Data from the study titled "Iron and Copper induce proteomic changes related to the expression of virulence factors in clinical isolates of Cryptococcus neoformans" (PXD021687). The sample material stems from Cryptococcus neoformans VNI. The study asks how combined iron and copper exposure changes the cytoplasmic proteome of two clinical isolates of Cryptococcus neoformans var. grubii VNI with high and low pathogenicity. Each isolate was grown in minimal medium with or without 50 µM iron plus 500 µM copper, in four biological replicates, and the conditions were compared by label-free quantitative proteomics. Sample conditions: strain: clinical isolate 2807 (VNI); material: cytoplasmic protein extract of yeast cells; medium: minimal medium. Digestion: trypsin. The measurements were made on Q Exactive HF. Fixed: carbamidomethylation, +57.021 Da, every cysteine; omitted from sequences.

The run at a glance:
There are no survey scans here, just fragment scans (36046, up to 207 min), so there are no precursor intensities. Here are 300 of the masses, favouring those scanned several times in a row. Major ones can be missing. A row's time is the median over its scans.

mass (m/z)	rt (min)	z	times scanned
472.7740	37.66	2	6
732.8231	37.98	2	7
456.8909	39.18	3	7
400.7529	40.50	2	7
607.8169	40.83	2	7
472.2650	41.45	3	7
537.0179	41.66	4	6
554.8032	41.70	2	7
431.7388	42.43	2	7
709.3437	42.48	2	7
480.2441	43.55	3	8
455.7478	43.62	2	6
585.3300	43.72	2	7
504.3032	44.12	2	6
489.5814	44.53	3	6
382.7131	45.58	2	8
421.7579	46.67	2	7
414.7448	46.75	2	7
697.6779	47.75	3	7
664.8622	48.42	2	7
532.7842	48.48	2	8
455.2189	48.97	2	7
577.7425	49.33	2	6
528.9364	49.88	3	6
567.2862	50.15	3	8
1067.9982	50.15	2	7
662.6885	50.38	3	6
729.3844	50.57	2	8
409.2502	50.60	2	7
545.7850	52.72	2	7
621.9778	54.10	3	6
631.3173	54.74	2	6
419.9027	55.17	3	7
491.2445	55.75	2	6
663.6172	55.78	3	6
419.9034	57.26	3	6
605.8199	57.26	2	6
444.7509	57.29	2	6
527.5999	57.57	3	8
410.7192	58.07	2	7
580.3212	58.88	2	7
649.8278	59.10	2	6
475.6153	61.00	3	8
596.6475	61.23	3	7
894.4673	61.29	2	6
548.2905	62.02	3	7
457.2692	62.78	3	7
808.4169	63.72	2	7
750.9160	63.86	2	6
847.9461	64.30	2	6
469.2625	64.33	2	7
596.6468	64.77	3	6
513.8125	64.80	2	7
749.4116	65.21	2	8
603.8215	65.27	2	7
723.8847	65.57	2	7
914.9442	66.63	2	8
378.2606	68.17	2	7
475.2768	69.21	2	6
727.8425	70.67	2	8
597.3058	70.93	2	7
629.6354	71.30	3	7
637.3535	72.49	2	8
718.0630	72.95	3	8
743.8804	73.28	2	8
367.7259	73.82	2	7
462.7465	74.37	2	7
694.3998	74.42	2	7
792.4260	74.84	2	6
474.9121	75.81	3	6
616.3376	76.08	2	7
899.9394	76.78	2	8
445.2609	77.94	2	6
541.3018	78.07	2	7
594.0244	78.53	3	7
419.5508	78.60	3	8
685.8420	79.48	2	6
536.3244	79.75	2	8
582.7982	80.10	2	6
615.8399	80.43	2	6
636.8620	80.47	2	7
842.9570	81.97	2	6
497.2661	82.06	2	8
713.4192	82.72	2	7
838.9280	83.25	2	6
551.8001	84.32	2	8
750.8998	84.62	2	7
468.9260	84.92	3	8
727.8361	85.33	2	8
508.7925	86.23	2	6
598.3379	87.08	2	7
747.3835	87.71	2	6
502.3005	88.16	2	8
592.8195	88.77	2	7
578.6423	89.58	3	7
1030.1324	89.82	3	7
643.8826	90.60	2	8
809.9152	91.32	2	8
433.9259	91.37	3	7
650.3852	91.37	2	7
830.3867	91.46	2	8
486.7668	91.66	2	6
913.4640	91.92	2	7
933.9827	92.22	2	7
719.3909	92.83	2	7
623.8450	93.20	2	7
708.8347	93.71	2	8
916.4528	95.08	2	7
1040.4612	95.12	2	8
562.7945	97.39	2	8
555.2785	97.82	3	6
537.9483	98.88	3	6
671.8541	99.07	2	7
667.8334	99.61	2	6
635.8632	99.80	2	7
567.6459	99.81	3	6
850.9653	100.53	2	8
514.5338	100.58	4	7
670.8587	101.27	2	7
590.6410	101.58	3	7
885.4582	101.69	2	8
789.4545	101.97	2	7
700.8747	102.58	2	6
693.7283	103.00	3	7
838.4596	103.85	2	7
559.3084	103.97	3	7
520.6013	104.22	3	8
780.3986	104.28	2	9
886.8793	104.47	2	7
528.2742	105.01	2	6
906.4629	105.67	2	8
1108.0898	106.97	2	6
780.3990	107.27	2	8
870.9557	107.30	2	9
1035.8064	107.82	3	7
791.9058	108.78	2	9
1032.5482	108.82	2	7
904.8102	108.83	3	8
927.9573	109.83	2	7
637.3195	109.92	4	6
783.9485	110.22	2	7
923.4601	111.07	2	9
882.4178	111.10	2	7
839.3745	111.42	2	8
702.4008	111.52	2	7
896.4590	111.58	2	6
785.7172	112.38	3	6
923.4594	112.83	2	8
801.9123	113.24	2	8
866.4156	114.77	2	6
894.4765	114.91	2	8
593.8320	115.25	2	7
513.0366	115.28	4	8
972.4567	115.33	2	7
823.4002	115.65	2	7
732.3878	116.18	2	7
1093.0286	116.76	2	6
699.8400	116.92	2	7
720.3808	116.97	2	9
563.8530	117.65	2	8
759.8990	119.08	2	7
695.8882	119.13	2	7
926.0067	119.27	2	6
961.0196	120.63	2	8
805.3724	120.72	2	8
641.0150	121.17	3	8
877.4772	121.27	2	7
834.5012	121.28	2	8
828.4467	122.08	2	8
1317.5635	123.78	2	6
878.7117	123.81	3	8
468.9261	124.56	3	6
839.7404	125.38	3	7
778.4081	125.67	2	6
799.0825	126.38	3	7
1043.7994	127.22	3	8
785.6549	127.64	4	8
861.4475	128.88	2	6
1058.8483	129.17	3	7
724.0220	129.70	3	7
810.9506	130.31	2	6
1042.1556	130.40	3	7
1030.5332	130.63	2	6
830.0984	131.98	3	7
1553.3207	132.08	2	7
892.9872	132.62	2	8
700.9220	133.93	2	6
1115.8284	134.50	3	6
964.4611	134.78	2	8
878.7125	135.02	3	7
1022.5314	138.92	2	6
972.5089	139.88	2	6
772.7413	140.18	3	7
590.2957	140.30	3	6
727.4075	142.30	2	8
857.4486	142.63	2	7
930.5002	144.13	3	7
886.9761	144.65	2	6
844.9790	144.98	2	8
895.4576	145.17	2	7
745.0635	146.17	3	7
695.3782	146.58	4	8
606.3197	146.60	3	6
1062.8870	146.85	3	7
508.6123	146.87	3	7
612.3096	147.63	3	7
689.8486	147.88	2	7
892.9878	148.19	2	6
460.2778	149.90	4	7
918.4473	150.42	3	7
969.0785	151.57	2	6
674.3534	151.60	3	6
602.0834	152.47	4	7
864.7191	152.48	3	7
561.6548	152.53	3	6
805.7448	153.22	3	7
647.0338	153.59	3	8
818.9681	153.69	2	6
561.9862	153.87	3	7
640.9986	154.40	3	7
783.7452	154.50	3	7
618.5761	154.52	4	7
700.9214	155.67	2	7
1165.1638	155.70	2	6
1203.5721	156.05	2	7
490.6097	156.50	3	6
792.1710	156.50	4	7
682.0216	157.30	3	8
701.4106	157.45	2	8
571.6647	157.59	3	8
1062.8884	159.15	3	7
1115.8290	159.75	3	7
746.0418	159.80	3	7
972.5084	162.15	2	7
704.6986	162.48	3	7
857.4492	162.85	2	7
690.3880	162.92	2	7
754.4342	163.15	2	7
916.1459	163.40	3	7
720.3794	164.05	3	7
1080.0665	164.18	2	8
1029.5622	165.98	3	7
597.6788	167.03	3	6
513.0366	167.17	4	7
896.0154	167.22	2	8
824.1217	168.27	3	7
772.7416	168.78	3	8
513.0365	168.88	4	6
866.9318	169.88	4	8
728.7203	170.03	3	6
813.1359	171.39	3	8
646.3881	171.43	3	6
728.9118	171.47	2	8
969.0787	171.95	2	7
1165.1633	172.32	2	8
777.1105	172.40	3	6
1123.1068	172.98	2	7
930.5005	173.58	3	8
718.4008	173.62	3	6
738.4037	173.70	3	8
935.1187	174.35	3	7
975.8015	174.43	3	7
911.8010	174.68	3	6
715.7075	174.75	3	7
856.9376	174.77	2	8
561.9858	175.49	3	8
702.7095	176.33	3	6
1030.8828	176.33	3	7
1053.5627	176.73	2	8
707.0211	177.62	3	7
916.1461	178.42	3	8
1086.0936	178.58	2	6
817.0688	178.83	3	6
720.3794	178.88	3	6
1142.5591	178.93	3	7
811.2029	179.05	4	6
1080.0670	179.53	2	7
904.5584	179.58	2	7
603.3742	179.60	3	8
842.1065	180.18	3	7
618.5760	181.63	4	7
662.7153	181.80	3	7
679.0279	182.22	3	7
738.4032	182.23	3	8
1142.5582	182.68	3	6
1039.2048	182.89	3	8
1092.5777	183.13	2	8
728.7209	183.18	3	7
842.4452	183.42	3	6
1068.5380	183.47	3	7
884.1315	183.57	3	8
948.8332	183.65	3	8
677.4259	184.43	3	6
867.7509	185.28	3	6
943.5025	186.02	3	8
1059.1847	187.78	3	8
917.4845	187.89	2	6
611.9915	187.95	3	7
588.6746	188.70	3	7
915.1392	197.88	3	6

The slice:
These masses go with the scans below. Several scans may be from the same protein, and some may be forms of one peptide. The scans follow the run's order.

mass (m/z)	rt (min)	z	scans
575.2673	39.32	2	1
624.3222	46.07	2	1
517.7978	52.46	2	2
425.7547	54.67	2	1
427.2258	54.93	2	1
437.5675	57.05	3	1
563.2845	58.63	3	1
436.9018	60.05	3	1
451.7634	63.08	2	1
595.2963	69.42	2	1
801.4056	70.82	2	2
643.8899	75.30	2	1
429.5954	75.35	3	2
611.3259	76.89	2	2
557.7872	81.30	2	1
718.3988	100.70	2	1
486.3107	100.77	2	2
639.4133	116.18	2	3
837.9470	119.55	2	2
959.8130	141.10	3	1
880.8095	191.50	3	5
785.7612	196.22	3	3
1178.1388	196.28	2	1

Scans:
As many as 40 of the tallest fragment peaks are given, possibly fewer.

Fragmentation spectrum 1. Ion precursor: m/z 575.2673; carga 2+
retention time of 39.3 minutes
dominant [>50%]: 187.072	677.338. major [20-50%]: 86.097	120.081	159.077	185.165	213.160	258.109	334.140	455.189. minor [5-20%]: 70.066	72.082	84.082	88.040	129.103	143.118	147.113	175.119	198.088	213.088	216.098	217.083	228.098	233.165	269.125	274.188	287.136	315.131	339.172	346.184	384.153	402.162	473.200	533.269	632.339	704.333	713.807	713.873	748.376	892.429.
Annotation: 70.066 = immonium P, 88.040 = a1+, 120.081 = immonium F, 159.077 = a2+, 175.119 = y1+, 187.072 = b2+, 198.088 = AGS-H2O internal, 216.098 = AGS internal, 258.109 = b3+, 287.136 = a4+, 315.131 = b4+, 339.172 = y6++, 346.184 = y3+, 384.153 = b5-H2O+, 402.162 = b5+, 455.189 = b6-H2O+, 473.200 = b6+, 677.338 = y6+, 748.376 = y7+, 892.429 = y9+
Ranking:
  DAAGSAPSFGNR (confidence 99%)
Source protein: Delta-aminolevulinic acid dehydratase (CNAG_00345, J9VIS9)

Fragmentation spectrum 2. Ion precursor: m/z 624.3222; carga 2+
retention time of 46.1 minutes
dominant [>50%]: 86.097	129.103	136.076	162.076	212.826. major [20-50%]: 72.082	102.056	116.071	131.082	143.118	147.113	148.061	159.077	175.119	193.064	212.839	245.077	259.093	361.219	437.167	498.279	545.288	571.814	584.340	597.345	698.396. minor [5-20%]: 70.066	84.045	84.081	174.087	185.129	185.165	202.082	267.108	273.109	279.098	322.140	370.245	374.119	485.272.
Annotation: 72.082 = immonium V, 86.097 = immonium L/I, 131.082 = a2+, 136.076 = immonium Y, 159.077 = b2+, 175.119 = y1+, 279.098 = YD internal, 322.140 = b3+, 361.219 = y3+, 437.167 = b4+, 498.279 = y4+, 545.288 = y9++, 597.345 = y5+, 698.396 = y6+
Ranking:
  SAYDLTVHSVR (confidence 99%)
Source protein: glycine--tRNA ligase (CNAG_05900, J9VWX1)

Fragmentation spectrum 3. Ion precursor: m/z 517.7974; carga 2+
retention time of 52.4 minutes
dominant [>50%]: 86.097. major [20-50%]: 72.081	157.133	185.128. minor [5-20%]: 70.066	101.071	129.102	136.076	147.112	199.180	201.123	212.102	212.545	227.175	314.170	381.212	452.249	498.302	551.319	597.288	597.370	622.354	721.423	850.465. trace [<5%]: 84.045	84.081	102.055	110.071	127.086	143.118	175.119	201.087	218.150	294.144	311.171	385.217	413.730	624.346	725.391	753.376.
Annotation: 72.081 = immonium V, 84.045 = immonium E-H2O, 84.081 = immonium K-NH3, 86.097 = immonium L/I, 102.055 = immonium E, 129.102 = y1-H2O+, 136.076 = immonium Y, 147.112 = y1+, 157.133 = a2+, 185.128 = b2+, 201.087 = AE internal, 201.123 = y2-NH3+, 218.150 = y2+, 314.170 = b3+, 381.212 = y3+, 452.249 = y4+, 551.319 = y5+, 622.354 = y6+, 721.423 = y7+, 850.465 = y8+
Ranking:
  IAEVAVAYAK (confidence 99%)
Source protein: Delta-aminolevulinic acid dehydratase (CNAG_00345, J9VIS9)

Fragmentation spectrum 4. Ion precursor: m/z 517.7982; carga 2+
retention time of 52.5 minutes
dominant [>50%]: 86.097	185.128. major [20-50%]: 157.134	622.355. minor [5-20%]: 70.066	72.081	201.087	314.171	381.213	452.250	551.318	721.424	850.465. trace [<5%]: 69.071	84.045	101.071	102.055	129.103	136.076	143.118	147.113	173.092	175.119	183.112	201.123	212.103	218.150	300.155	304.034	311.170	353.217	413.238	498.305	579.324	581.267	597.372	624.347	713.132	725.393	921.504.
Same precursor as scan 3 and at about the same time. Recurring here: that scan's y1+, y2+, y3+, y4+, y5+, y6+, y7+ and y8+.
Annotation: 72.081 = immonium V, 84.045 = immonium E-H2O, 86.097 = immonium L/I, 102.055 = immonium E, 129.103 = y1-H2O+, 136.076 = immonium Y, 147.113 = y1+, 157.134 = a2+, 173.092 = AE-CO internal, 185.128 = b2+, 201.087 = AE internal, 201.123 = y2-NH3+, 218.150 = y2+, 300.155 = AEV internal, 314.171 = b3+, 381.213 = y3+, 413.238 = b4+, 452.250 = y4+, 551.318 = y5+, 622.355 = y6+, 721.424 = y7+, 850.465 = y8+, 921.504 = y9+
Ranking:
  IAEVAVAYAK (confidence 99%)
Source protein: Delta-aminolevulinic acid dehydratase (CNAG_00345, J9VIS9)

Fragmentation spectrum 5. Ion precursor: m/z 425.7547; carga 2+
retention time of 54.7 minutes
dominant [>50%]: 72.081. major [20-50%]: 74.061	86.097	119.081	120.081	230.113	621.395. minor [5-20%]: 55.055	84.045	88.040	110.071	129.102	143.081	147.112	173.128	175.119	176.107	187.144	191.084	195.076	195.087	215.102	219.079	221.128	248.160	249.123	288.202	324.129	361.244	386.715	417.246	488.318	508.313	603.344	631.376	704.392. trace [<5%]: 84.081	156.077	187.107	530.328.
Annotation: 74.061 = a1+, 84.045 = immonium Q-NH3, 84.081 = immonium K-NH3, 86.097 = immonium L/I, 120.081 = immonium F, 129.102 = y1-H2O+, 147.112 = y1+, 230.113 = b2+, 248.160 = y2+, 361.244 = y3+, 417.246 = precursor-NH3++, 508.313 = y4+, 603.344 = b5+, 621.395 = y5+, 704.392 = b6+
Ranking:
  TQLFLTK (confidence 99%)
Source protein: glycine--tRNA ligase (CNAG_05900, J9VWX1)

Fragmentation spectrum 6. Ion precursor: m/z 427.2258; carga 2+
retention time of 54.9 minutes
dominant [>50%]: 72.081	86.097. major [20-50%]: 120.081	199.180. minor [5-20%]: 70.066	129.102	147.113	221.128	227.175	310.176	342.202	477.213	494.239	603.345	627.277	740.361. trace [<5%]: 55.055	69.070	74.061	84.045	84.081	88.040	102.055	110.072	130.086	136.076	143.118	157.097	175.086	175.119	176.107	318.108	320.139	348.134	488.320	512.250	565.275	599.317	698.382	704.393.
Annotation: nothing assigned
Ranking: unknown

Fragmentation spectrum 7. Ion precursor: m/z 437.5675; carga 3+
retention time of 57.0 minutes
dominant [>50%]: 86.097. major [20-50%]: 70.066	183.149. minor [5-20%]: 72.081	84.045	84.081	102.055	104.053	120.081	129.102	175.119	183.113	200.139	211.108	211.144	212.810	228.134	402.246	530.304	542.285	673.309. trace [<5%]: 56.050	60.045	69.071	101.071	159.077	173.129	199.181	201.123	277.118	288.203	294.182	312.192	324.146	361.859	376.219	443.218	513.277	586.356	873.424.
Annotation: 70.066 = immonium P, 72.081 = immonium V, 84.045 = immonium E-H2O, 86.097 = immonium L/I, 102.055 = immonium E, 104.053 = immonium M, 173.129 = TV-CO internal, 175.119 = y1+, 183.113 = TV-H2O internal, 183.149 = PI-CO internal, 200.139 = a2+, 201.123 = TV internal, 211.108 = b2-NH3+, 211.144 = PI internal, 228.134 = b2+, 294.182 = PIT-H2O internal, 312.192 = PIT internal, 361.859 = y9+++, 443.218 = y3+, 542.285 = y9++, 673.309 = y5+, 873.424 = y7+
Ranking:
  INPITVTEHMR (confidence 99%)
Source protein: glycine--tRNA ligase (CNAG_05900, J9VWX1)

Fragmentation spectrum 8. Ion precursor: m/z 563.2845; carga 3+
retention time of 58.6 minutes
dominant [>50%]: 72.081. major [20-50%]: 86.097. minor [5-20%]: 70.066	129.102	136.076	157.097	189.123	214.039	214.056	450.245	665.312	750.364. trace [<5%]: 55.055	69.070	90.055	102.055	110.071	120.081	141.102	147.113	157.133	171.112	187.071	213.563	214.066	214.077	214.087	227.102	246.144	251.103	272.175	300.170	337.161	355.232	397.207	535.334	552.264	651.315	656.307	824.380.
Annotation: nothing assigned
Ranking: none found

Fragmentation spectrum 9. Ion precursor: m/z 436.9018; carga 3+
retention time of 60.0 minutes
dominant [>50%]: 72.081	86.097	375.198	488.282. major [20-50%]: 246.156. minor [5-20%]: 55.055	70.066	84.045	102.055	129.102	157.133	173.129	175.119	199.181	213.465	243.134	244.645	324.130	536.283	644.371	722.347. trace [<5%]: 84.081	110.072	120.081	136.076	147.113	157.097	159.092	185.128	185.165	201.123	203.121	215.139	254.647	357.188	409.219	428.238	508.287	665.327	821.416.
Annotation: 72.081 = immonium V, 84.045 = immonium E-H2O, 86.097 = immonium L/I, 102.055 = immonium E, 110.072 = immonium H, 129.102 = GV-CO internal, 157.097 = GV internal, 175.119 = y1+, 215.139 = LE-CO internal, 243.134 = LE internal, 244.645 = y4++, 246.156 = y2+, 324.130 = b3+, 357.188 = y3-H2O+, 375.198 = y3+, 488.282 = y4+, 508.287 = a5+, 536.283 = b5+, 644.371 = y6+, 665.327 = b6+, 722.347 = b7+, 821.416 = b8+
Ranking:
  ADHLVEGVLEAR (confidence 99%)
Source protein: glycine--tRNA ligase (CNAG_05900, J9VWX1)

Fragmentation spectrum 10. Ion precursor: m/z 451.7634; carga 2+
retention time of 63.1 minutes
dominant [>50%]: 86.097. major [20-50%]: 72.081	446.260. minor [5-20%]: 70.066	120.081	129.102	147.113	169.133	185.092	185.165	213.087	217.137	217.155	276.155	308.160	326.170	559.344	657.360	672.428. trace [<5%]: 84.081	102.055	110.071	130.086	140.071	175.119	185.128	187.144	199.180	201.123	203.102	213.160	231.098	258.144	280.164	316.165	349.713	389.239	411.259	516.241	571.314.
Annotation: 84.081 = immonium K-NH3, 86.097 = immonium L/I, 102.055 = a1+, 129.102 = y1-H2O+, 130.086 = y1-NH3+, 147.113 = y1+, 203.102 = a2+, 213.087 = b2-H2O+, 231.098 = b2+, 258.144 = y2-H2O+, 276.155 = y2+, 326.170 = b3-H2O+, 389.239 = y3+, 446.260 = y4+, 559.344 = y5+, 672.428 = y6+
Ranking:
  ETLLGLEK (confidence 99%)
Source protein: glycine--tRNA ligase (CNAG_05900, J9VWX1)

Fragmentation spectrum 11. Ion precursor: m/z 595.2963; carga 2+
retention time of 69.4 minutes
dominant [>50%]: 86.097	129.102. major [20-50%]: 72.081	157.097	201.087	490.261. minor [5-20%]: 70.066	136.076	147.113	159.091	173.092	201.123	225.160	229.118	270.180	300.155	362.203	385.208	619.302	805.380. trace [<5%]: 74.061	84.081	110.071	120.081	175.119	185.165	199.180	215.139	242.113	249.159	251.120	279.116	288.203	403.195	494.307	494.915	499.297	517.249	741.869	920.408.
Annotation: 72.081 = immonium V, 84.081 = immonium K-NH3, 86.097 = immonium L/I, 129.102 = a2+, 147.113 = y1+, 157.097 = b2+, 159.091 = immonium W, 201.123 = LD-CO internal, 229.118 = LD internal, 270.180 = b3+, 362.203 = y3+, 385.208 = b4+, 403.195 = y7++, 490.261 = y5+, 517.249 = y9++, 619.302 = y6+, 805.380 = y7+, 920.408 = y8+
Ranking:
  GVLDWEGASQK (confidence 99%)
Source protein: glycine--tRNA ligase (CNAG_05900, J9VWX1)

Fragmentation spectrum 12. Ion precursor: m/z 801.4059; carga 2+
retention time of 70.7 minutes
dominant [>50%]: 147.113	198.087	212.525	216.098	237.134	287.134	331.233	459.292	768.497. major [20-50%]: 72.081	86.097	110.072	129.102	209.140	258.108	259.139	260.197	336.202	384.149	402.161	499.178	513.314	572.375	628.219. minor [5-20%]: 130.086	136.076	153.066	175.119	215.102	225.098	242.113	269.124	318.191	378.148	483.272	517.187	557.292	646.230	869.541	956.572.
Annotation: 72.081 = immonium V, 86.097 = immonium L/I, 129.102 = y1-H2O+, 130.086 = y1-NH3+, 147.113 = y1+, 198.087 = b3-H2O+, 216.098 = b3+, 258.108 = AAD internal, 259.139 = a4+, 260.197 = y2+, 269.124 = b4-H2O+, 287.134 = b4+, 331.233 = y3+, 384.149 = b5-H2O+, 402.161 = b5+, 459.292 = y4+, 499.178 = b6-H2O+, 517.187 = b6+, 572.375 = y5+, 628.219 = b7-H2O+, 646.230 = b7+, 768.497 = y7+, 869.541 = y8+, 956.572 = y9+
Ranking:
  GSAADDESTPVIQALK (confidence 99%)
Source protein: Delta-aminolevulinic acid dehydratase (CNAG_00345, J9VIS9)

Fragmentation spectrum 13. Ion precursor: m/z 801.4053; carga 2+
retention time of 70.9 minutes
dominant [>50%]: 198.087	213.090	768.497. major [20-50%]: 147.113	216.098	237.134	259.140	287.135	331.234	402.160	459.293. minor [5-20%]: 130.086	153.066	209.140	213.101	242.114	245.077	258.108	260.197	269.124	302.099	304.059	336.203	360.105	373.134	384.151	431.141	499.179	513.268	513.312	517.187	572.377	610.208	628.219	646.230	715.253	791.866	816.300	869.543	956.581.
The same precursor as scan 12 and at about the same time. Recurring here: that scan's y1+, y2+, y3+, y4+, y5+, y7+, y8+ and y9+.
Annotation: 130.086 = y1-NH3+, 147.113 = y1+, 198.087 = b3-H2O+, 216.098 = b3+, 245.077 = DE internal, 258.108 = AAD internal, 259.140 = a4+, 260.197 = y2+, 269.124 = b4-H2O+, 287.135 = b4+, 302.099 = ADD internal, 331.234 = y3+, 360.105 = DDE internal, 373.134 = AADD internal, 384.151 = b5-H2O+, 402.160 = b5+, 431.141 = ADDE internal, 459.293 = y4+, 499.179 = b6-H2O+, 517.187 = b6+, 572.377 = y5+, 628.219 = b7-H2O+, 646.230 = b7+, 715.253 = b8-H2O+, 768.497 = y7+, 816.300 = b9-H2O+, 869.543 = y8+, 956.581 = y9+
Ranking:
  GSAADDESTPVIQALK (confidence 99%)
Source protein: Delta-aminolevulinic acid dehydratase (CNAG_00345, J9VIS9)

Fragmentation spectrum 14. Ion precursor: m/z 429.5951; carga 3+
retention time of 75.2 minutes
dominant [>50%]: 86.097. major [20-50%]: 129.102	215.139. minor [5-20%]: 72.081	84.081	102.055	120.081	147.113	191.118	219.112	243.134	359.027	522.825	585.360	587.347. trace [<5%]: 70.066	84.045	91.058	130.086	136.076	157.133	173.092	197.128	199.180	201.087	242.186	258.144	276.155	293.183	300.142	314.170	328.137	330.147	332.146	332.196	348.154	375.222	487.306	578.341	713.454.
Annotation: 70.066 = immonium P, 72.081 = immonium V, 84.045 = immonium E-H2O, 84.081 = immonium K-NH3, 86.097 = immonium L/I, 102.055 = immonium E, 120.081 = immonium F, 129.102 = y1-H2O+, 130.086 = y1-NH3+, 147.113 = y1+, 173.092 = EA-CO internal, 191.118 = AF-CO internal, 201.087 = EA internal, 215.139 = a2+, 219.112 = AF internal, 242.186 = LK internal, 243.134 = b2+, 258.144 = y2-H2O+, 276.155 = y2+, 293.183 = y5++, 314.170 = b3+, 330.147 = EAF-H2O internal, 332.196 = AFL internal, 348.154 = EAF internal, 375.222 = y3+, 487.306 = y8++, 522.825 = y9++, 578.341 = y10-H2O++, 585.360 = y5+, 587.347 = y10++, 713.454 = y6+
Ranking:
  LEAFLKPLVEK (confidence 99%)
Source protein: Delta-aminolevulinic acid dehydratase (CNAG_00345, J9VIS9)

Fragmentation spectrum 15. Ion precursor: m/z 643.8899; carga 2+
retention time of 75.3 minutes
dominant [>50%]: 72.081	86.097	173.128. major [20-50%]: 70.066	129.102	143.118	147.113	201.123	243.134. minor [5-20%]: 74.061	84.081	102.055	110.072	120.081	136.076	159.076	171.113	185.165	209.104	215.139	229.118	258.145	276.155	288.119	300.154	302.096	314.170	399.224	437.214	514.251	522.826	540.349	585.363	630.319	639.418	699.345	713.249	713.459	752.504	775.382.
The same neutral mass as scan 14, in a different charge state and at about the same time. The peaks in common include that scan's b2+, b3+, y1+, y2+, y5+, y6+ and y9++.
Annotation: 70.066 = immonium P, 72.081 = immonium V, 84.081 = immonium K-NH3, 86.097 = immonium L/I, 102.055 = immonium E, 120.081 = immonium F, 129.102 = y1-H2O+, 147.113 = y1+, 201.123 = VE-CO internal, 215.139 = a2+, 229.118 = VE internal, 243.134 = b2+, 258.145 = y2-H2O+, 276.155 = y2+, 314.170 = b3+, 522.826 = y9++, 585.363 = y5+, 713.459 = y6+
Ranking:
  LEAFLKPLVEK (confidence 99%)
Source protein: Delta-aminolevulinic acid dehydratase (CNAG_00345, J9VIS9)

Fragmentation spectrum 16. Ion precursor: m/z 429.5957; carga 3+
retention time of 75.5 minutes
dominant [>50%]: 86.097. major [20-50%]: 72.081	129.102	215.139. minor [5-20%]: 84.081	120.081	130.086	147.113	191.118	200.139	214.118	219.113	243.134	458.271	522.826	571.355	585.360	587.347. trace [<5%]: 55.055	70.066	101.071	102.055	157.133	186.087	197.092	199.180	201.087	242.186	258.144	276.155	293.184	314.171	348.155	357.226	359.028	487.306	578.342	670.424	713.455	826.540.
Same neutral mass as scan 15, in a different charge state and at about the same time. Shared peaks include scan 15's b2+, b3+, y1+, y2+, y5+, y6+ and y9++.
Annotation: 70.066 = immonium P, 72.081 = immonium V, 84.081 = immonium K-NH3, 86.097 = immonium L/I, 102.055 = immonium E, 120.081 = immonium F, 129.102 = y1-H2O+, 130.086 = y1-NH3+, 147.113 = y1+, 191.118 = AF-CO internal, 201.087 = EA internal, 215.139 = a2+, 219.113 = AF internal, 242.186 = LK internal, 243.134 = b2+, 258.144 = y2-H2O+, 276.155 = y2+, 293.184 = y5++, 314.171 = b3+, 348.155 = EAF internal, 487.306 = y8++, 522.826 = y9++, 578.342 = y10-H2O++, 585.360 = y5+, 587.347 = y10++, 713.455 = y6+, 826.540 = y7+
Ranking:
  LEAFLKPLVEK (confidence 99%)
Source protein: Delta-aminolevulinic acid dehydratase (CNAG_00345, J9VIS9)

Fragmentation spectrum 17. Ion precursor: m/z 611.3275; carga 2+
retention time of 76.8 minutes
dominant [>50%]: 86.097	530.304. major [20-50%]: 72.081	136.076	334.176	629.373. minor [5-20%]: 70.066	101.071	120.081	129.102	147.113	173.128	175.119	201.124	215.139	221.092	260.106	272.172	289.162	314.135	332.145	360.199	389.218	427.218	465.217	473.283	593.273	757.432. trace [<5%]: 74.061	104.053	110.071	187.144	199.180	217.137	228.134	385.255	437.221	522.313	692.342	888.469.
Annotation: 72.081 = immonium V, 86.097 = immonium L/I, 101.071 = immonium Q, 104.053 = immonium M, 136.076 = immonium Y, 175.119 = y1+, 221.092 = b2+, 228.134 = QV internal, 260.106 = MQ internal, 289.162 = y2+, 334.176 = b3+, 360.199 = y3+, 437.221 = a4+, 465.217 = b4+, 473.283 = y4+, 530.304 = y5+, 593.273 = b5+, 629.373 = y6+, 692.342 = b6+, 757.432 = y7+, 888.469 = y8+
Ranking:
  YGLMQVGLANR (confidence 90%)
Source protein: Delta-aminolevulinic acid dehydratase (CNAG_00345, J9VIS9)

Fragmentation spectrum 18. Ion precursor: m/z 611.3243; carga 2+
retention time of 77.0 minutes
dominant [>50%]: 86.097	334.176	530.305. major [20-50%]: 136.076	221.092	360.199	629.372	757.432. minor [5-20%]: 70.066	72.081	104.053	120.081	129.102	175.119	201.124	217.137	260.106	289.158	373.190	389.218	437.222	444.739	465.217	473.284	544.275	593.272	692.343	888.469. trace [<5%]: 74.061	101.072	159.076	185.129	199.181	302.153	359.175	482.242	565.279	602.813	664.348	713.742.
The same precursor as scan 17 and at about the same time. Shared peaks include that scan's b6+, y1+, y3+, y4+, y5+, y6+, y7+ and y8+.
Annotation: 72.081 = immonium V, 86.097 = immonium L/I, 101.072 = immonium Q, 104.053 = immonium M, 136.076 = immonium Y, 175.119 = y1+, 185.129 = LA internal, 221.092 = b2+, 260.106 = MQ internal, 302.153 = GLM internal, 334.176 = b3+, 359.175 = MQV internal, 360.199 = y3+, 373.190 = LMQ internal, 437.222 = a4+, 444.739 = y8++, 465.217 = b4+, 473.284 = y4+, 530.305 = y5+, 565.279 = a5+, 593.272 = b5+, 602.813 = precursor-NH3++, 629.372 = y6+, 664.348 = a6+, 692.343 = b6+, 757.432 = y7+, 888.469 = y8+
Ranking:
  YGLMQVGLANR (confidence 99%)
Source protein: Delta-aminolevulinic acid dehydratase (CNAG_00345, J9VIS9)

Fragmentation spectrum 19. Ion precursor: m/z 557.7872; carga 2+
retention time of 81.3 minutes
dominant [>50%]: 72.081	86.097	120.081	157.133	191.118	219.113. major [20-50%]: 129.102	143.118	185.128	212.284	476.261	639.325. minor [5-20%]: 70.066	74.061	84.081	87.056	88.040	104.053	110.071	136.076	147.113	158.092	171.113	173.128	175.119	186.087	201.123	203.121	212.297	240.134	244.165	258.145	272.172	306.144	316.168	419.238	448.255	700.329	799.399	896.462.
Annotation: 70.066 = immonium P, 86.097 = immonium L/I, 120.081 = immonium F, 136.076 = immonium Y, 143.118 = GL-CO internal, 158.092 = y1-NH3+, 171.113 = GL internal, 175.119 = y1+, 191.118 = a2+, 219.113 = b2+, 240.134 = SGL-H2O internal, 258.145 = SGL internal, 306.144 = b3+, 419.238 = y3+, 476.261 = y4+, 896.462 = y8+
Ranking:
  FASGLYGPFR (confidence 99%)
Source protein: Delta-aminolevulinic acid dehydratase (CNAG_00345, J9VIS9)

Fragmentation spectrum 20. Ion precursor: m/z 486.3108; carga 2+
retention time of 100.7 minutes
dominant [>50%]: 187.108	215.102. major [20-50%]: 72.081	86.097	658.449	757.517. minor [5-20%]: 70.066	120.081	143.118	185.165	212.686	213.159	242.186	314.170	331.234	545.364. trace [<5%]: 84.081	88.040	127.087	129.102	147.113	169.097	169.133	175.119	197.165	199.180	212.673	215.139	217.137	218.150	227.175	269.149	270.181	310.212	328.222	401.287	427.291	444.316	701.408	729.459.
Annotation: 72.081 = immonium V, 84.081 = immonium K-NH3, 86.097 = immonium L/I, 88.040 = a1+, 129.102 = y1-H2O+, 147.113 = y1+, 185.165 = VL-CO internal, 187.108 = a2+, 199.180 = LL-CO internal, 213.159 = VL internal, 215.102 = b2+, 215.139 = LT internal, 218.150 = y2+, 227.175 = LL internal, 310.212 = LTL-H2O internal, 314.170 = b3+, 328.222 = LTL internal, 331.234 = y3+, 427.291 = y4-NH3+, 444.316 = y4+, 545.364 = y5+, 658.449 = y6+, 757.517 = y7+
Ranking:
  DVVLTLLAK (confidence 99%)
Source protein: glycine--tRNA ligase (CNAG_05900, J9VWX1)

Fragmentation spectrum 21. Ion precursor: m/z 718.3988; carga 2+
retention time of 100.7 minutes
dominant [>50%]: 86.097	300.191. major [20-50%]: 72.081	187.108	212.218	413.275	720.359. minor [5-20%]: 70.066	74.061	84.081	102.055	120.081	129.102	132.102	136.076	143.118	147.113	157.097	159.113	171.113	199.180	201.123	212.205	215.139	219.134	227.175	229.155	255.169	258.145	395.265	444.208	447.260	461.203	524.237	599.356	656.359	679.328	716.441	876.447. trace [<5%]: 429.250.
Annotation: 70.066 = immonium P, 72.081 = immonium V, 74.061 = immonium T, 84.081 = immonium K-NH3, 86.097 = immonium L/I, 102.055 = immonium E, 120.081 = immonium F, 129.102 = y1-H2O+, 147.113 = y1+, 157.097 = GV internal, 159.113 = a2+, 187.108 = b2+, 199.180 = IL-CO internal, 201.123 = VT internal, 227.175 = IL internal, 258.145 = y2-H2O+, 300.191 = b3+, 395.265 = b4-H2O+, 413.275 = b4+, 524.237 = y4+, 599.356 = b6-H2O+, 656.359 = y6-CH4SO+, 720.359 = y6+, 876.447 = y8+
Ranking:
  SVILFGVPVTM[+15.9949]EK (confidence 99%)
Source protein: Delta-aminolevulinic acid dehydratase (CNAG_00345, J9VIS9)

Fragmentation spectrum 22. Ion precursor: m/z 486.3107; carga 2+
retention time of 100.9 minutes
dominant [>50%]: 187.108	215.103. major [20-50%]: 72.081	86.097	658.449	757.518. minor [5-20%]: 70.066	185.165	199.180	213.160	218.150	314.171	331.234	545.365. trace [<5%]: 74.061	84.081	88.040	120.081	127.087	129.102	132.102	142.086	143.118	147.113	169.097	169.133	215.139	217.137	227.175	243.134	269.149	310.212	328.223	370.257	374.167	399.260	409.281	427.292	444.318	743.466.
Same precursor as scan 20 and at about the same time. Recurring here: that scan's b3+, y1+, y2+, y3+, y4+, y5+, y6+ and y7+.
Annotation: 72.081 = immonium V, 74.061 = immonium T, 84.081 = immonium K-NH3, 86.097 = immonium L/I, 88.040 = a1+, 129.102 = y1-H2O+, 147.113 = y1+, 185.165 = VL-CO internal, 187.108 = a2+, 199.180 = LL-CO internal, 213.160 = VL internal, 215.103 = b2+, 215.139 = LT internal, 218.150 = y2+, 227.175 = LL internal, 310.212 = LTL-H2O internal, 314.171 = b3+, 328.223 = LTL internal, 331.234 = y3+, 370.257 = y7-H2O++, 399.260 = TLLA internal, 427.292 = y4-NH3+, 444.318 = y4+, 545.365 = y5+, 658.449 = y6+, 757.518 = y7+
Ranking:
  DVVLTLLAK (confidence 99%)
Source protein: glycine--tRNA ligase (CNAG_05900, J9VWX1)

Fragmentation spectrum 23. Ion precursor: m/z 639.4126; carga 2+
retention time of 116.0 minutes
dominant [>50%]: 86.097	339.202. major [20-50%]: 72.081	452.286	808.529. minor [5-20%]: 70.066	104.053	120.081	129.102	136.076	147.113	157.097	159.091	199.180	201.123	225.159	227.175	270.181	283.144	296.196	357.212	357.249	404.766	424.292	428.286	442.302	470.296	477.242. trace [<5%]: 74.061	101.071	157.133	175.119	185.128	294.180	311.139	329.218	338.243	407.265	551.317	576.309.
Annotation: 70.066 = immonium P, 72.081 = immonium V, 86.097 = immonium L/I, 129.102 = a2+, 147.113 = y1+, 157.097 = b2+, 157.133 = AL-CO internal, 185.128 = AL internal, 201.123 = LS internal, 270.181 = b3+, 329.218 = a4+, 339.202 = b4-H2O+, 357.212 = b4+, 357.249 = y3+, 404.766 = y8++, 428.286 = y4+, 442.302 = a5+, 452.286 = b5-H2O+, 470.296 = b5+, 808.529 = y8+
Ranking:
  GVLSLPALVAPIK (confidence 99%)
Source protein: glycine--tRNA ligase (CNAG_05900, J9VWX1)

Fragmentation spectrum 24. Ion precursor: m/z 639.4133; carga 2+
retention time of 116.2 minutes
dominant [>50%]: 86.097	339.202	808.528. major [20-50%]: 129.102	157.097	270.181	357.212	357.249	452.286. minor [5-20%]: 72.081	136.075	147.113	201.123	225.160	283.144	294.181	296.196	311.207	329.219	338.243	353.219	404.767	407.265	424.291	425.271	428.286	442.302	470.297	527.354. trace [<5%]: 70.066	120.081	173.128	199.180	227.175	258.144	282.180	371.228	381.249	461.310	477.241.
The same precursor as scan 23 and at about the same time. Shared peaks include scan 23's b3+, b4+, b5+, y1+, y3+, y4+, y8+ and y8++.
Annotation: 70.066 = immonium P, 72.081 = immonium V, 86.097 = immonium L/I, 129.102 = a2+, 147.113 = y1+, 157.097 = b2+, 173.128 = LS-CO internal, 201.123 = LS internal, 270.181 = b3+, 282.180 = LPA internal, 329.219 = a4+, 339.202 = b4-H2O+, 357.212 = b4+, 357.249 = y3+, 381.249 = PALV internal, 404.767 = y8++, 428.286 = y4+, 442.302 = a5+, 452.286 = b5-H2O+, 461.310 = y9++, 470.297 = b5+, 527.354 = y5+, 808.528 = y8+
Ranking:
  GVLSLPALVAPIK (confidence 99%)
Source protein: glycine--tRNA ligase (CNAG_05900, J9VWX1)

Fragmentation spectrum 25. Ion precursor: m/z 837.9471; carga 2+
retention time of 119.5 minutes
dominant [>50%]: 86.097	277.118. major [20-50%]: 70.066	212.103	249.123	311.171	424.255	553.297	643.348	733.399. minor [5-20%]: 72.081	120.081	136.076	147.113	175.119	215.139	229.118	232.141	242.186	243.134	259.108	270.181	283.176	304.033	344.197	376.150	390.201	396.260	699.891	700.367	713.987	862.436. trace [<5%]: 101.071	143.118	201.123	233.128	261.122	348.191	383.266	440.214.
Annotation: 70.066 = immonium P, 72.081 = immonium V, 86.097 = immonium L/I, 120.081 = immonium F, 175.119 = y1+, 212.103 = PN internal, 215.139 = IE-CO internal, 232.141 = y2+, 243.134 = IE internal, 249.123 = a2+, 259.108 = b2-H2O+, 277.118 = b2+, 311.171 = PNV internal, 390.201 = b3+, 424.255 = IPNV internal, 553.297 = PNVIE internal, 643.348 = y12++, 699.891 = y13++, 700.367 = b6+, 733.399 = y7+, 862.436 = y8+
Ranking:
  EFIPNVIEPSFGIGR (confidence 99%)
Source protein: glycine--tRNA ligase (CNAG_05900, J9VWX1)

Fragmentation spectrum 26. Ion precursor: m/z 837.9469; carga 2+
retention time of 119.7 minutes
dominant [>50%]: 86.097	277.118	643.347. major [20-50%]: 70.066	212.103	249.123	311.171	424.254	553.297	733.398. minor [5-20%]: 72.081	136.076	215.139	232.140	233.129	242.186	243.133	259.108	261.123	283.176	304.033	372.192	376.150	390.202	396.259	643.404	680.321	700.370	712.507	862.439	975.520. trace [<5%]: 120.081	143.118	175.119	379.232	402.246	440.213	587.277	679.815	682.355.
Same precursor as scan 25 and at about the same time. The peaks in common include scan 25's b2+, b3+, b6+, y1+, y2+, y7+, y8+ and y12++.
Annotation: 70.066 = immonium P, 72.081 = immonium V, 86.097 = immonium L/I, 120.081 = immonium F, 175.119 = y1+, 212.103 = PN internal, 215.139 = IE-CO internal, 232.140 = y2+, 243.133 = IE internal, 249.123 = a2+, 259.108 = b2-H2O+, 277.118 = b2+, 311.171 = PNV internal, 372.192 = b3-H2O+, 390.202 = b3+, 402.246 = y4+, 424.254 = IPNV internal, 553.297 = PNVIE internal, 643.347 = y12++, 682.355 = b6-H2O+, 700.370 = b6+, 733.398 = y7+, 862.439 = y8+, 975.520 = y9+
Ranking:
  EFIPNVIEPSFGIGR (confidence 99%)
Source protein: glycine--tRNA ligase (CNAG_05900, J9VWX1)

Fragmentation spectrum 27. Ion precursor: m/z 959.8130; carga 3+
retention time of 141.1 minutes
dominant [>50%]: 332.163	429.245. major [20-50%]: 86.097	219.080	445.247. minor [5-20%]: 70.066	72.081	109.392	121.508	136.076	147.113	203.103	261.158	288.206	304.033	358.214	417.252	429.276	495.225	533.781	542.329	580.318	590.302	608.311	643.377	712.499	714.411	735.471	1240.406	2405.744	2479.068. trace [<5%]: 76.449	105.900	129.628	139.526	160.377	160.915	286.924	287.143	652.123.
Annotation: 70.066 = immonium P, 72.081 = immonium V, 86.097 = immonium L/I, 136.076 = immonium Y, 147.113 = y1+, 219.080 = b2+, 261.158 = IF internal, 332.163 = b3+, 358.214 = MLI internal, 417.252 = a4+, 429.245 = y4+, 445.247 = b4+, 542.329 = y5+, 580.318 = a5+, 590.302 = b5-H2O+, 608.311 = b5+, 643.377 = y6+, 714.411 = y7+
Ranking:
  SMLIYPIFISDDPDAEQEVATLPGQK (confidence 90%)
Source protein: Delta-aminolevulinic acid dehydratase (CNAG_00345, J9VIS9)

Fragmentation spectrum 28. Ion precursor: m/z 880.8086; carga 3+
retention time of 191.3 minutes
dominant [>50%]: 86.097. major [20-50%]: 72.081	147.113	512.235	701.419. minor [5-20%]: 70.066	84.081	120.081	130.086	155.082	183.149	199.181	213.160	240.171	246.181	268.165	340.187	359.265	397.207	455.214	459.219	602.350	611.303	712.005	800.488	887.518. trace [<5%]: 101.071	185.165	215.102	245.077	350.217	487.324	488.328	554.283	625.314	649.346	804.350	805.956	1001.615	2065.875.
Annotation: 70.066 = immonium P, 72.081 = immonium V, 84.081 = immonium K-NH3, 86.097 = immonium L/I, 101.071 = immonium Q, 130.086 = y1-NH3+, 147.113 = y1+, 155.082 = GP internal, 185.165 = VI-CO internal, 213.160 = VI internal, 215.102 = DV internal, 245.077 = ED internal, 246.181 = y2+, 268.165 = IGP internal, 340.187 = PIE internal, 359.265 = y3+, 397.207 = GPIE internal, 455.214 = PIED internal, 459.219 = b8++, 487.324 = y4+, 554.283 = PIEDV internal, 602.350 = y5+, 649.346 = b12++, 701.419 = y6+, 800.488 = y7+, 804.350 = b7+, 805.956 = y15++, 887.518 = y8+
Ranking:
  ERDSTSQLIGPIEDVISVVDQLVK (confidence 99%)
Source protein: glycine--tRNA ligase (CNAG_05900, J9VWX1)

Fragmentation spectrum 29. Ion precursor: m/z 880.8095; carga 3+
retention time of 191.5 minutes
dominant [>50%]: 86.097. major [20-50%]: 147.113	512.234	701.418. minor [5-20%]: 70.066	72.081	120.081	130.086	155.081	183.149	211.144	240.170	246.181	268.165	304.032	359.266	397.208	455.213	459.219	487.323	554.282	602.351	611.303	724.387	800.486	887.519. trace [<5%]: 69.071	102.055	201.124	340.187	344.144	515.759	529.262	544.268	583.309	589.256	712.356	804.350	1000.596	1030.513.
Same precursor as scan 28 and at about the same time. The peaks in common include scan 28's y1+, y2+, y3+, y4+, y5+, y6+, y7+ and y8+.
Annotation: 70.066 = immonium P, 72.081 = immonium V, 86.097 = immonium L/I, 102.055 = a1+, 130.086 = y1-NH3+, 147.113 = y1+, 155.081 = GP internal, 183.149 = PI-CO internal, 201.124 = IS internal, 211.144 = PI internal, 246.181 = y2+, 268.165 = IGP internal, 340.187 = PIE internal, 344.144 = EDV internal, 359.266 = y3+, 397.208 = GPIE internal, 455.213 = PIED internal, 459.219 = b8++, 487.323 = y4+, 515.759 = b9++, 544.268 = b10++, 554.282 = PIEDV internal, 589.256 = b5+, 602.351 = y5+, 701.418 = y6+, 800.486 = y7+, 804.350 = b7+, 887.519 = y8+, 1000.596 = y9+, 1030.513 = b9+
Ranking:
  ERDSTSQLIGPIEDVISVVDQLVK (confidence 99%)
Source protein: glycine--tRNA ligase (CNAG_05900, J9VWX1)

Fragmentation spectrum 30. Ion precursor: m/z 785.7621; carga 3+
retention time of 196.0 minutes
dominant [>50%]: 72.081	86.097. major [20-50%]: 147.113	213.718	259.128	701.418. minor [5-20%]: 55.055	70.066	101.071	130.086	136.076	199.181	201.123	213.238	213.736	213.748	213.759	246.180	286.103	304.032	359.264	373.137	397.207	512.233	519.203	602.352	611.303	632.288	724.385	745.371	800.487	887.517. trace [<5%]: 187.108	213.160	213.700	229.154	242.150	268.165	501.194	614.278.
Relative to scan 28, this peptide measures about 285.14 Da lighter. The peaks in common include scan 28's y1+, y2+, y3+, y5+, y6+, y7+ and y8+. Shifted by that mass: scan 28's b7+ to 519.203 (b5+ here).
Annotation: 70.066 = immonium P, 72.081 = immonium V, 86.097 = immonium L/I, 101.071 = immonium Q, 130.086 = y1-NH3+, 147.113 = y1+, 187.108 = SV internal, 201.123 = IS internal, 213.160 = VI internal, 229.154 = y2-NH3+, 242.150 = QL internal, 246.180 = y2+, 268.165 = IGP internal, 286.103 = b3-H2O+, 359.264 = y3+, 373.137 = b4-H2O+, 397.207 = GPIE internal, 501.194 = b5-H2O+, 519.203 = b5+, 602.352 = y5+, 614.278 = b6-H2O+, 632.288 = b6+, 701.418 = y6+, 745.371 = b7+, 800.487 = y7+, 887.517 = y8+
Ranking:
  DSTSQLIGPIEDVISVVDQLVK (confidence 90%)
Source protein: glycine--tRNA ligase (CNAG_05900, J9VWX1)

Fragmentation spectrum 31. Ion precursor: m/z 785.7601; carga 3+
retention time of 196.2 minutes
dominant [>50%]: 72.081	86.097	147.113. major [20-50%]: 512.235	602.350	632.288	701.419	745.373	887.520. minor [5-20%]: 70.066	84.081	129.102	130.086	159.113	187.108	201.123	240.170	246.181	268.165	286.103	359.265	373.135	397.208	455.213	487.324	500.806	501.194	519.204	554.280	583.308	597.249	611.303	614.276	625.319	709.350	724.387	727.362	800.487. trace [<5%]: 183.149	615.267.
The same precursor as scan 30 and at about the same time. Shared peaks include scan 30's b7+, y1+, y2+, y3+, y5+, y6+, y7+ and y8+.
Annotation: 70.066 = immonium P, 72.081 = immonium V, 84.081 = immonium K-NH3, 86.097 = immonium L/I, 129.102 = y1-H2O+, 130.086 = y1-NH3+, 147.113 = y1+, 159.113 = SV-CO internal, 187.108 = SV internal, 201.123 = IS internal, 246.181 = y2+, 268.165 = IGP internal, 286.103 = b3-H2O+, 359.265 = y3+, 373.135 = b4-H2O+, 397.208 = GPIE internal, 455.213 = PIED internal, 487.324 = y4+, 500.806 = y9++, 501.194 = b5-H2O+, 519.204 = b5+, 554.280 = PIEDV internal, 602.350 = y5+, 614.276 = b6-H2O+, 615.267 = b6-NH3+, 632.288 = b6+, 701.419 = y6+, 727.362 = b7-H2O+, 745.373 = b7+, 800.487 = y7+, 887.520 = y8+
Ranking:
  DSTSQLIGPIEDVISVVDQLVK (confidence 99%)
Source protein: glycine--tRNA ligase (CNAG_05900, J9VWX1)

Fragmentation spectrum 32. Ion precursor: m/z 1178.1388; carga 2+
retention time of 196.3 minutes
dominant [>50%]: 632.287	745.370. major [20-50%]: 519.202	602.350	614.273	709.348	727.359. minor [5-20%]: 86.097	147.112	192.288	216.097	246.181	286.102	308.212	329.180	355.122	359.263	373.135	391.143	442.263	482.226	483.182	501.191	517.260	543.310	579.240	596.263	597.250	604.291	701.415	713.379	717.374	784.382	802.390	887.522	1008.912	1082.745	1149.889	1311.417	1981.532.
Same neutral mass as scan 30, at another charge and at about the same time. Shared peaks include scan 30's b6+, b7+, y1+, y2+, y3+, y5+, y6+ and y8+.
Annotation: 86.097 = immonium L/I, 147.112 = y1+, 216.097 = SQ internal, 246.181 = y2+, 286.102 = b3-H2O+, 329.180 = SQL internal, 359.263 = y3+, 373.135 = b4-H2O+, 391.143 = b4+, 442.263 = SQLI internal, 501.191 = b5-H2O+, 519.202 = b5+, 602.350 = y5+, 604.291 = a6+, 614.273 = b6-H2O+, 632.287 = b6+, 701.415 = y6+, 717.374 = a7+, 727.359 = b7-H2O+, 745.370 = b7+, 784.382 = b8-H2O+, 802.390 = b8+, 887.522 = y8+
Ranking:
  DSTSQLIGPIEDVISVVDQLVK (confidence 99%)
Source protein: glycine--tRNA ligase (CNAG_05900, J9VWX1)

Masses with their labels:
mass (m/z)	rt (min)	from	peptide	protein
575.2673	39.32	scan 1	DAAGSAPSFGNR	Delta-aminolevulinic acid dehydratase (J9VIS9)
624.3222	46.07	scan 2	SAYDLTVHSVR	glycine--tRNA ligase (J9VWX1)
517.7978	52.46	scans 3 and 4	IAEVAVAYAK	Delta-aminolevulinic acid dehydratase (J9VIS9)
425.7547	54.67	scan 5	TQLFLTK	glycine--tRNA ligase (J9VWX1)
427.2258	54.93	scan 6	not assigned	-
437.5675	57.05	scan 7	INPITVTEHMR	glycine--tRNA ligase (J9VWX1)
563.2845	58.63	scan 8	not assigned	-
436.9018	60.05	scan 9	ADHLVEGVLEAR	glycine--tRNA ligase (J9VWX1)
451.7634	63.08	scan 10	ETLLGLEK	glycine--tRNA ligase (J9VWX1)
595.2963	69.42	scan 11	GVLDWEGASQK	glycine--tRNA ligase (J9VWX1)
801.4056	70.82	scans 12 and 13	GSAADDESTPVIQALK	Delta-aminolevulinic acid dehydratase (J9VIS9)
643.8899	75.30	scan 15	LEAFLKPLVEK	Delta-aminolevulinic acid dehydratase (J9VIS9)
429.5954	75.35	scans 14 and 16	LEAFLKPLVEK	Delta-aminolevulinic acid dehydratase (J9VIS9)
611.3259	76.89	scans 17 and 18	YGLMQVGLANR	Delta-aminolevulinic acid dehydratase (J9VIS9)
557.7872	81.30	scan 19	FASGLYGPFR	Delta-aminolevulinic acid dehydratase (J9VIS9)
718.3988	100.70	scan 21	SVILFGVPVTM[+15.9949]EK	Delta-aminolevulinic acid dehydratase (J9VIS9)
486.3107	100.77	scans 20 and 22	DVVLTLLAK	glycine--tRNA ligase (J9VWX1)
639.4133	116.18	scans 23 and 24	GVLSLPALVAPIK	glycine--tRNA ligase (J9VWX1)
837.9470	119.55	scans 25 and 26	EFIPNVIEPSFGIGR	glycine--tRNA ligase (J9VWX1)
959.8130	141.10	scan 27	SMLIYPIFISDDPDAEQEVATLPGQK	Delta-aminolevulinic acid dehydratase (J9VIS9)
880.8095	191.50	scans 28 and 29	ERDSTSQLIGPIEDVISVVDQLVK	glycine--tRNA ligase (J9VWX1)
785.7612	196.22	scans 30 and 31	DSTSQLIGPIEDVISVVDQLVK	glycine--tRNA ligase (J9VWX1)
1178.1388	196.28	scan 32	DSTSQLIGPIEDVISVVDQLVK	glycine--tRNA ligase (J9VWX1)

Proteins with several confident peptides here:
- Scans 1, 3, 4, 12, 13, 14, 15, 16, 17, 18, 19, 21 and 27: 8 peptides of Delta-aminolevulinic acid dehydratase (CNAG_00345, J9VIS9). These scans cover residues 42-67, 74-84, 88-100, 104-119, 171-180, 201-211 and 221-242 of its 350 residues.
- Scans 2, 5, 7, 9, 10, 11, 20, 22, 23, 24, 25, 26, 28, 29, 30, 31 and 32: 11 peptides of glycine--tRNA ligase (CNAG_05900, J9VWX1). These scans cover residues 149-160, 336-344, 380-386, 432-442, 484-491, 525-550, 570-582 and 653-687 of its 699 residues.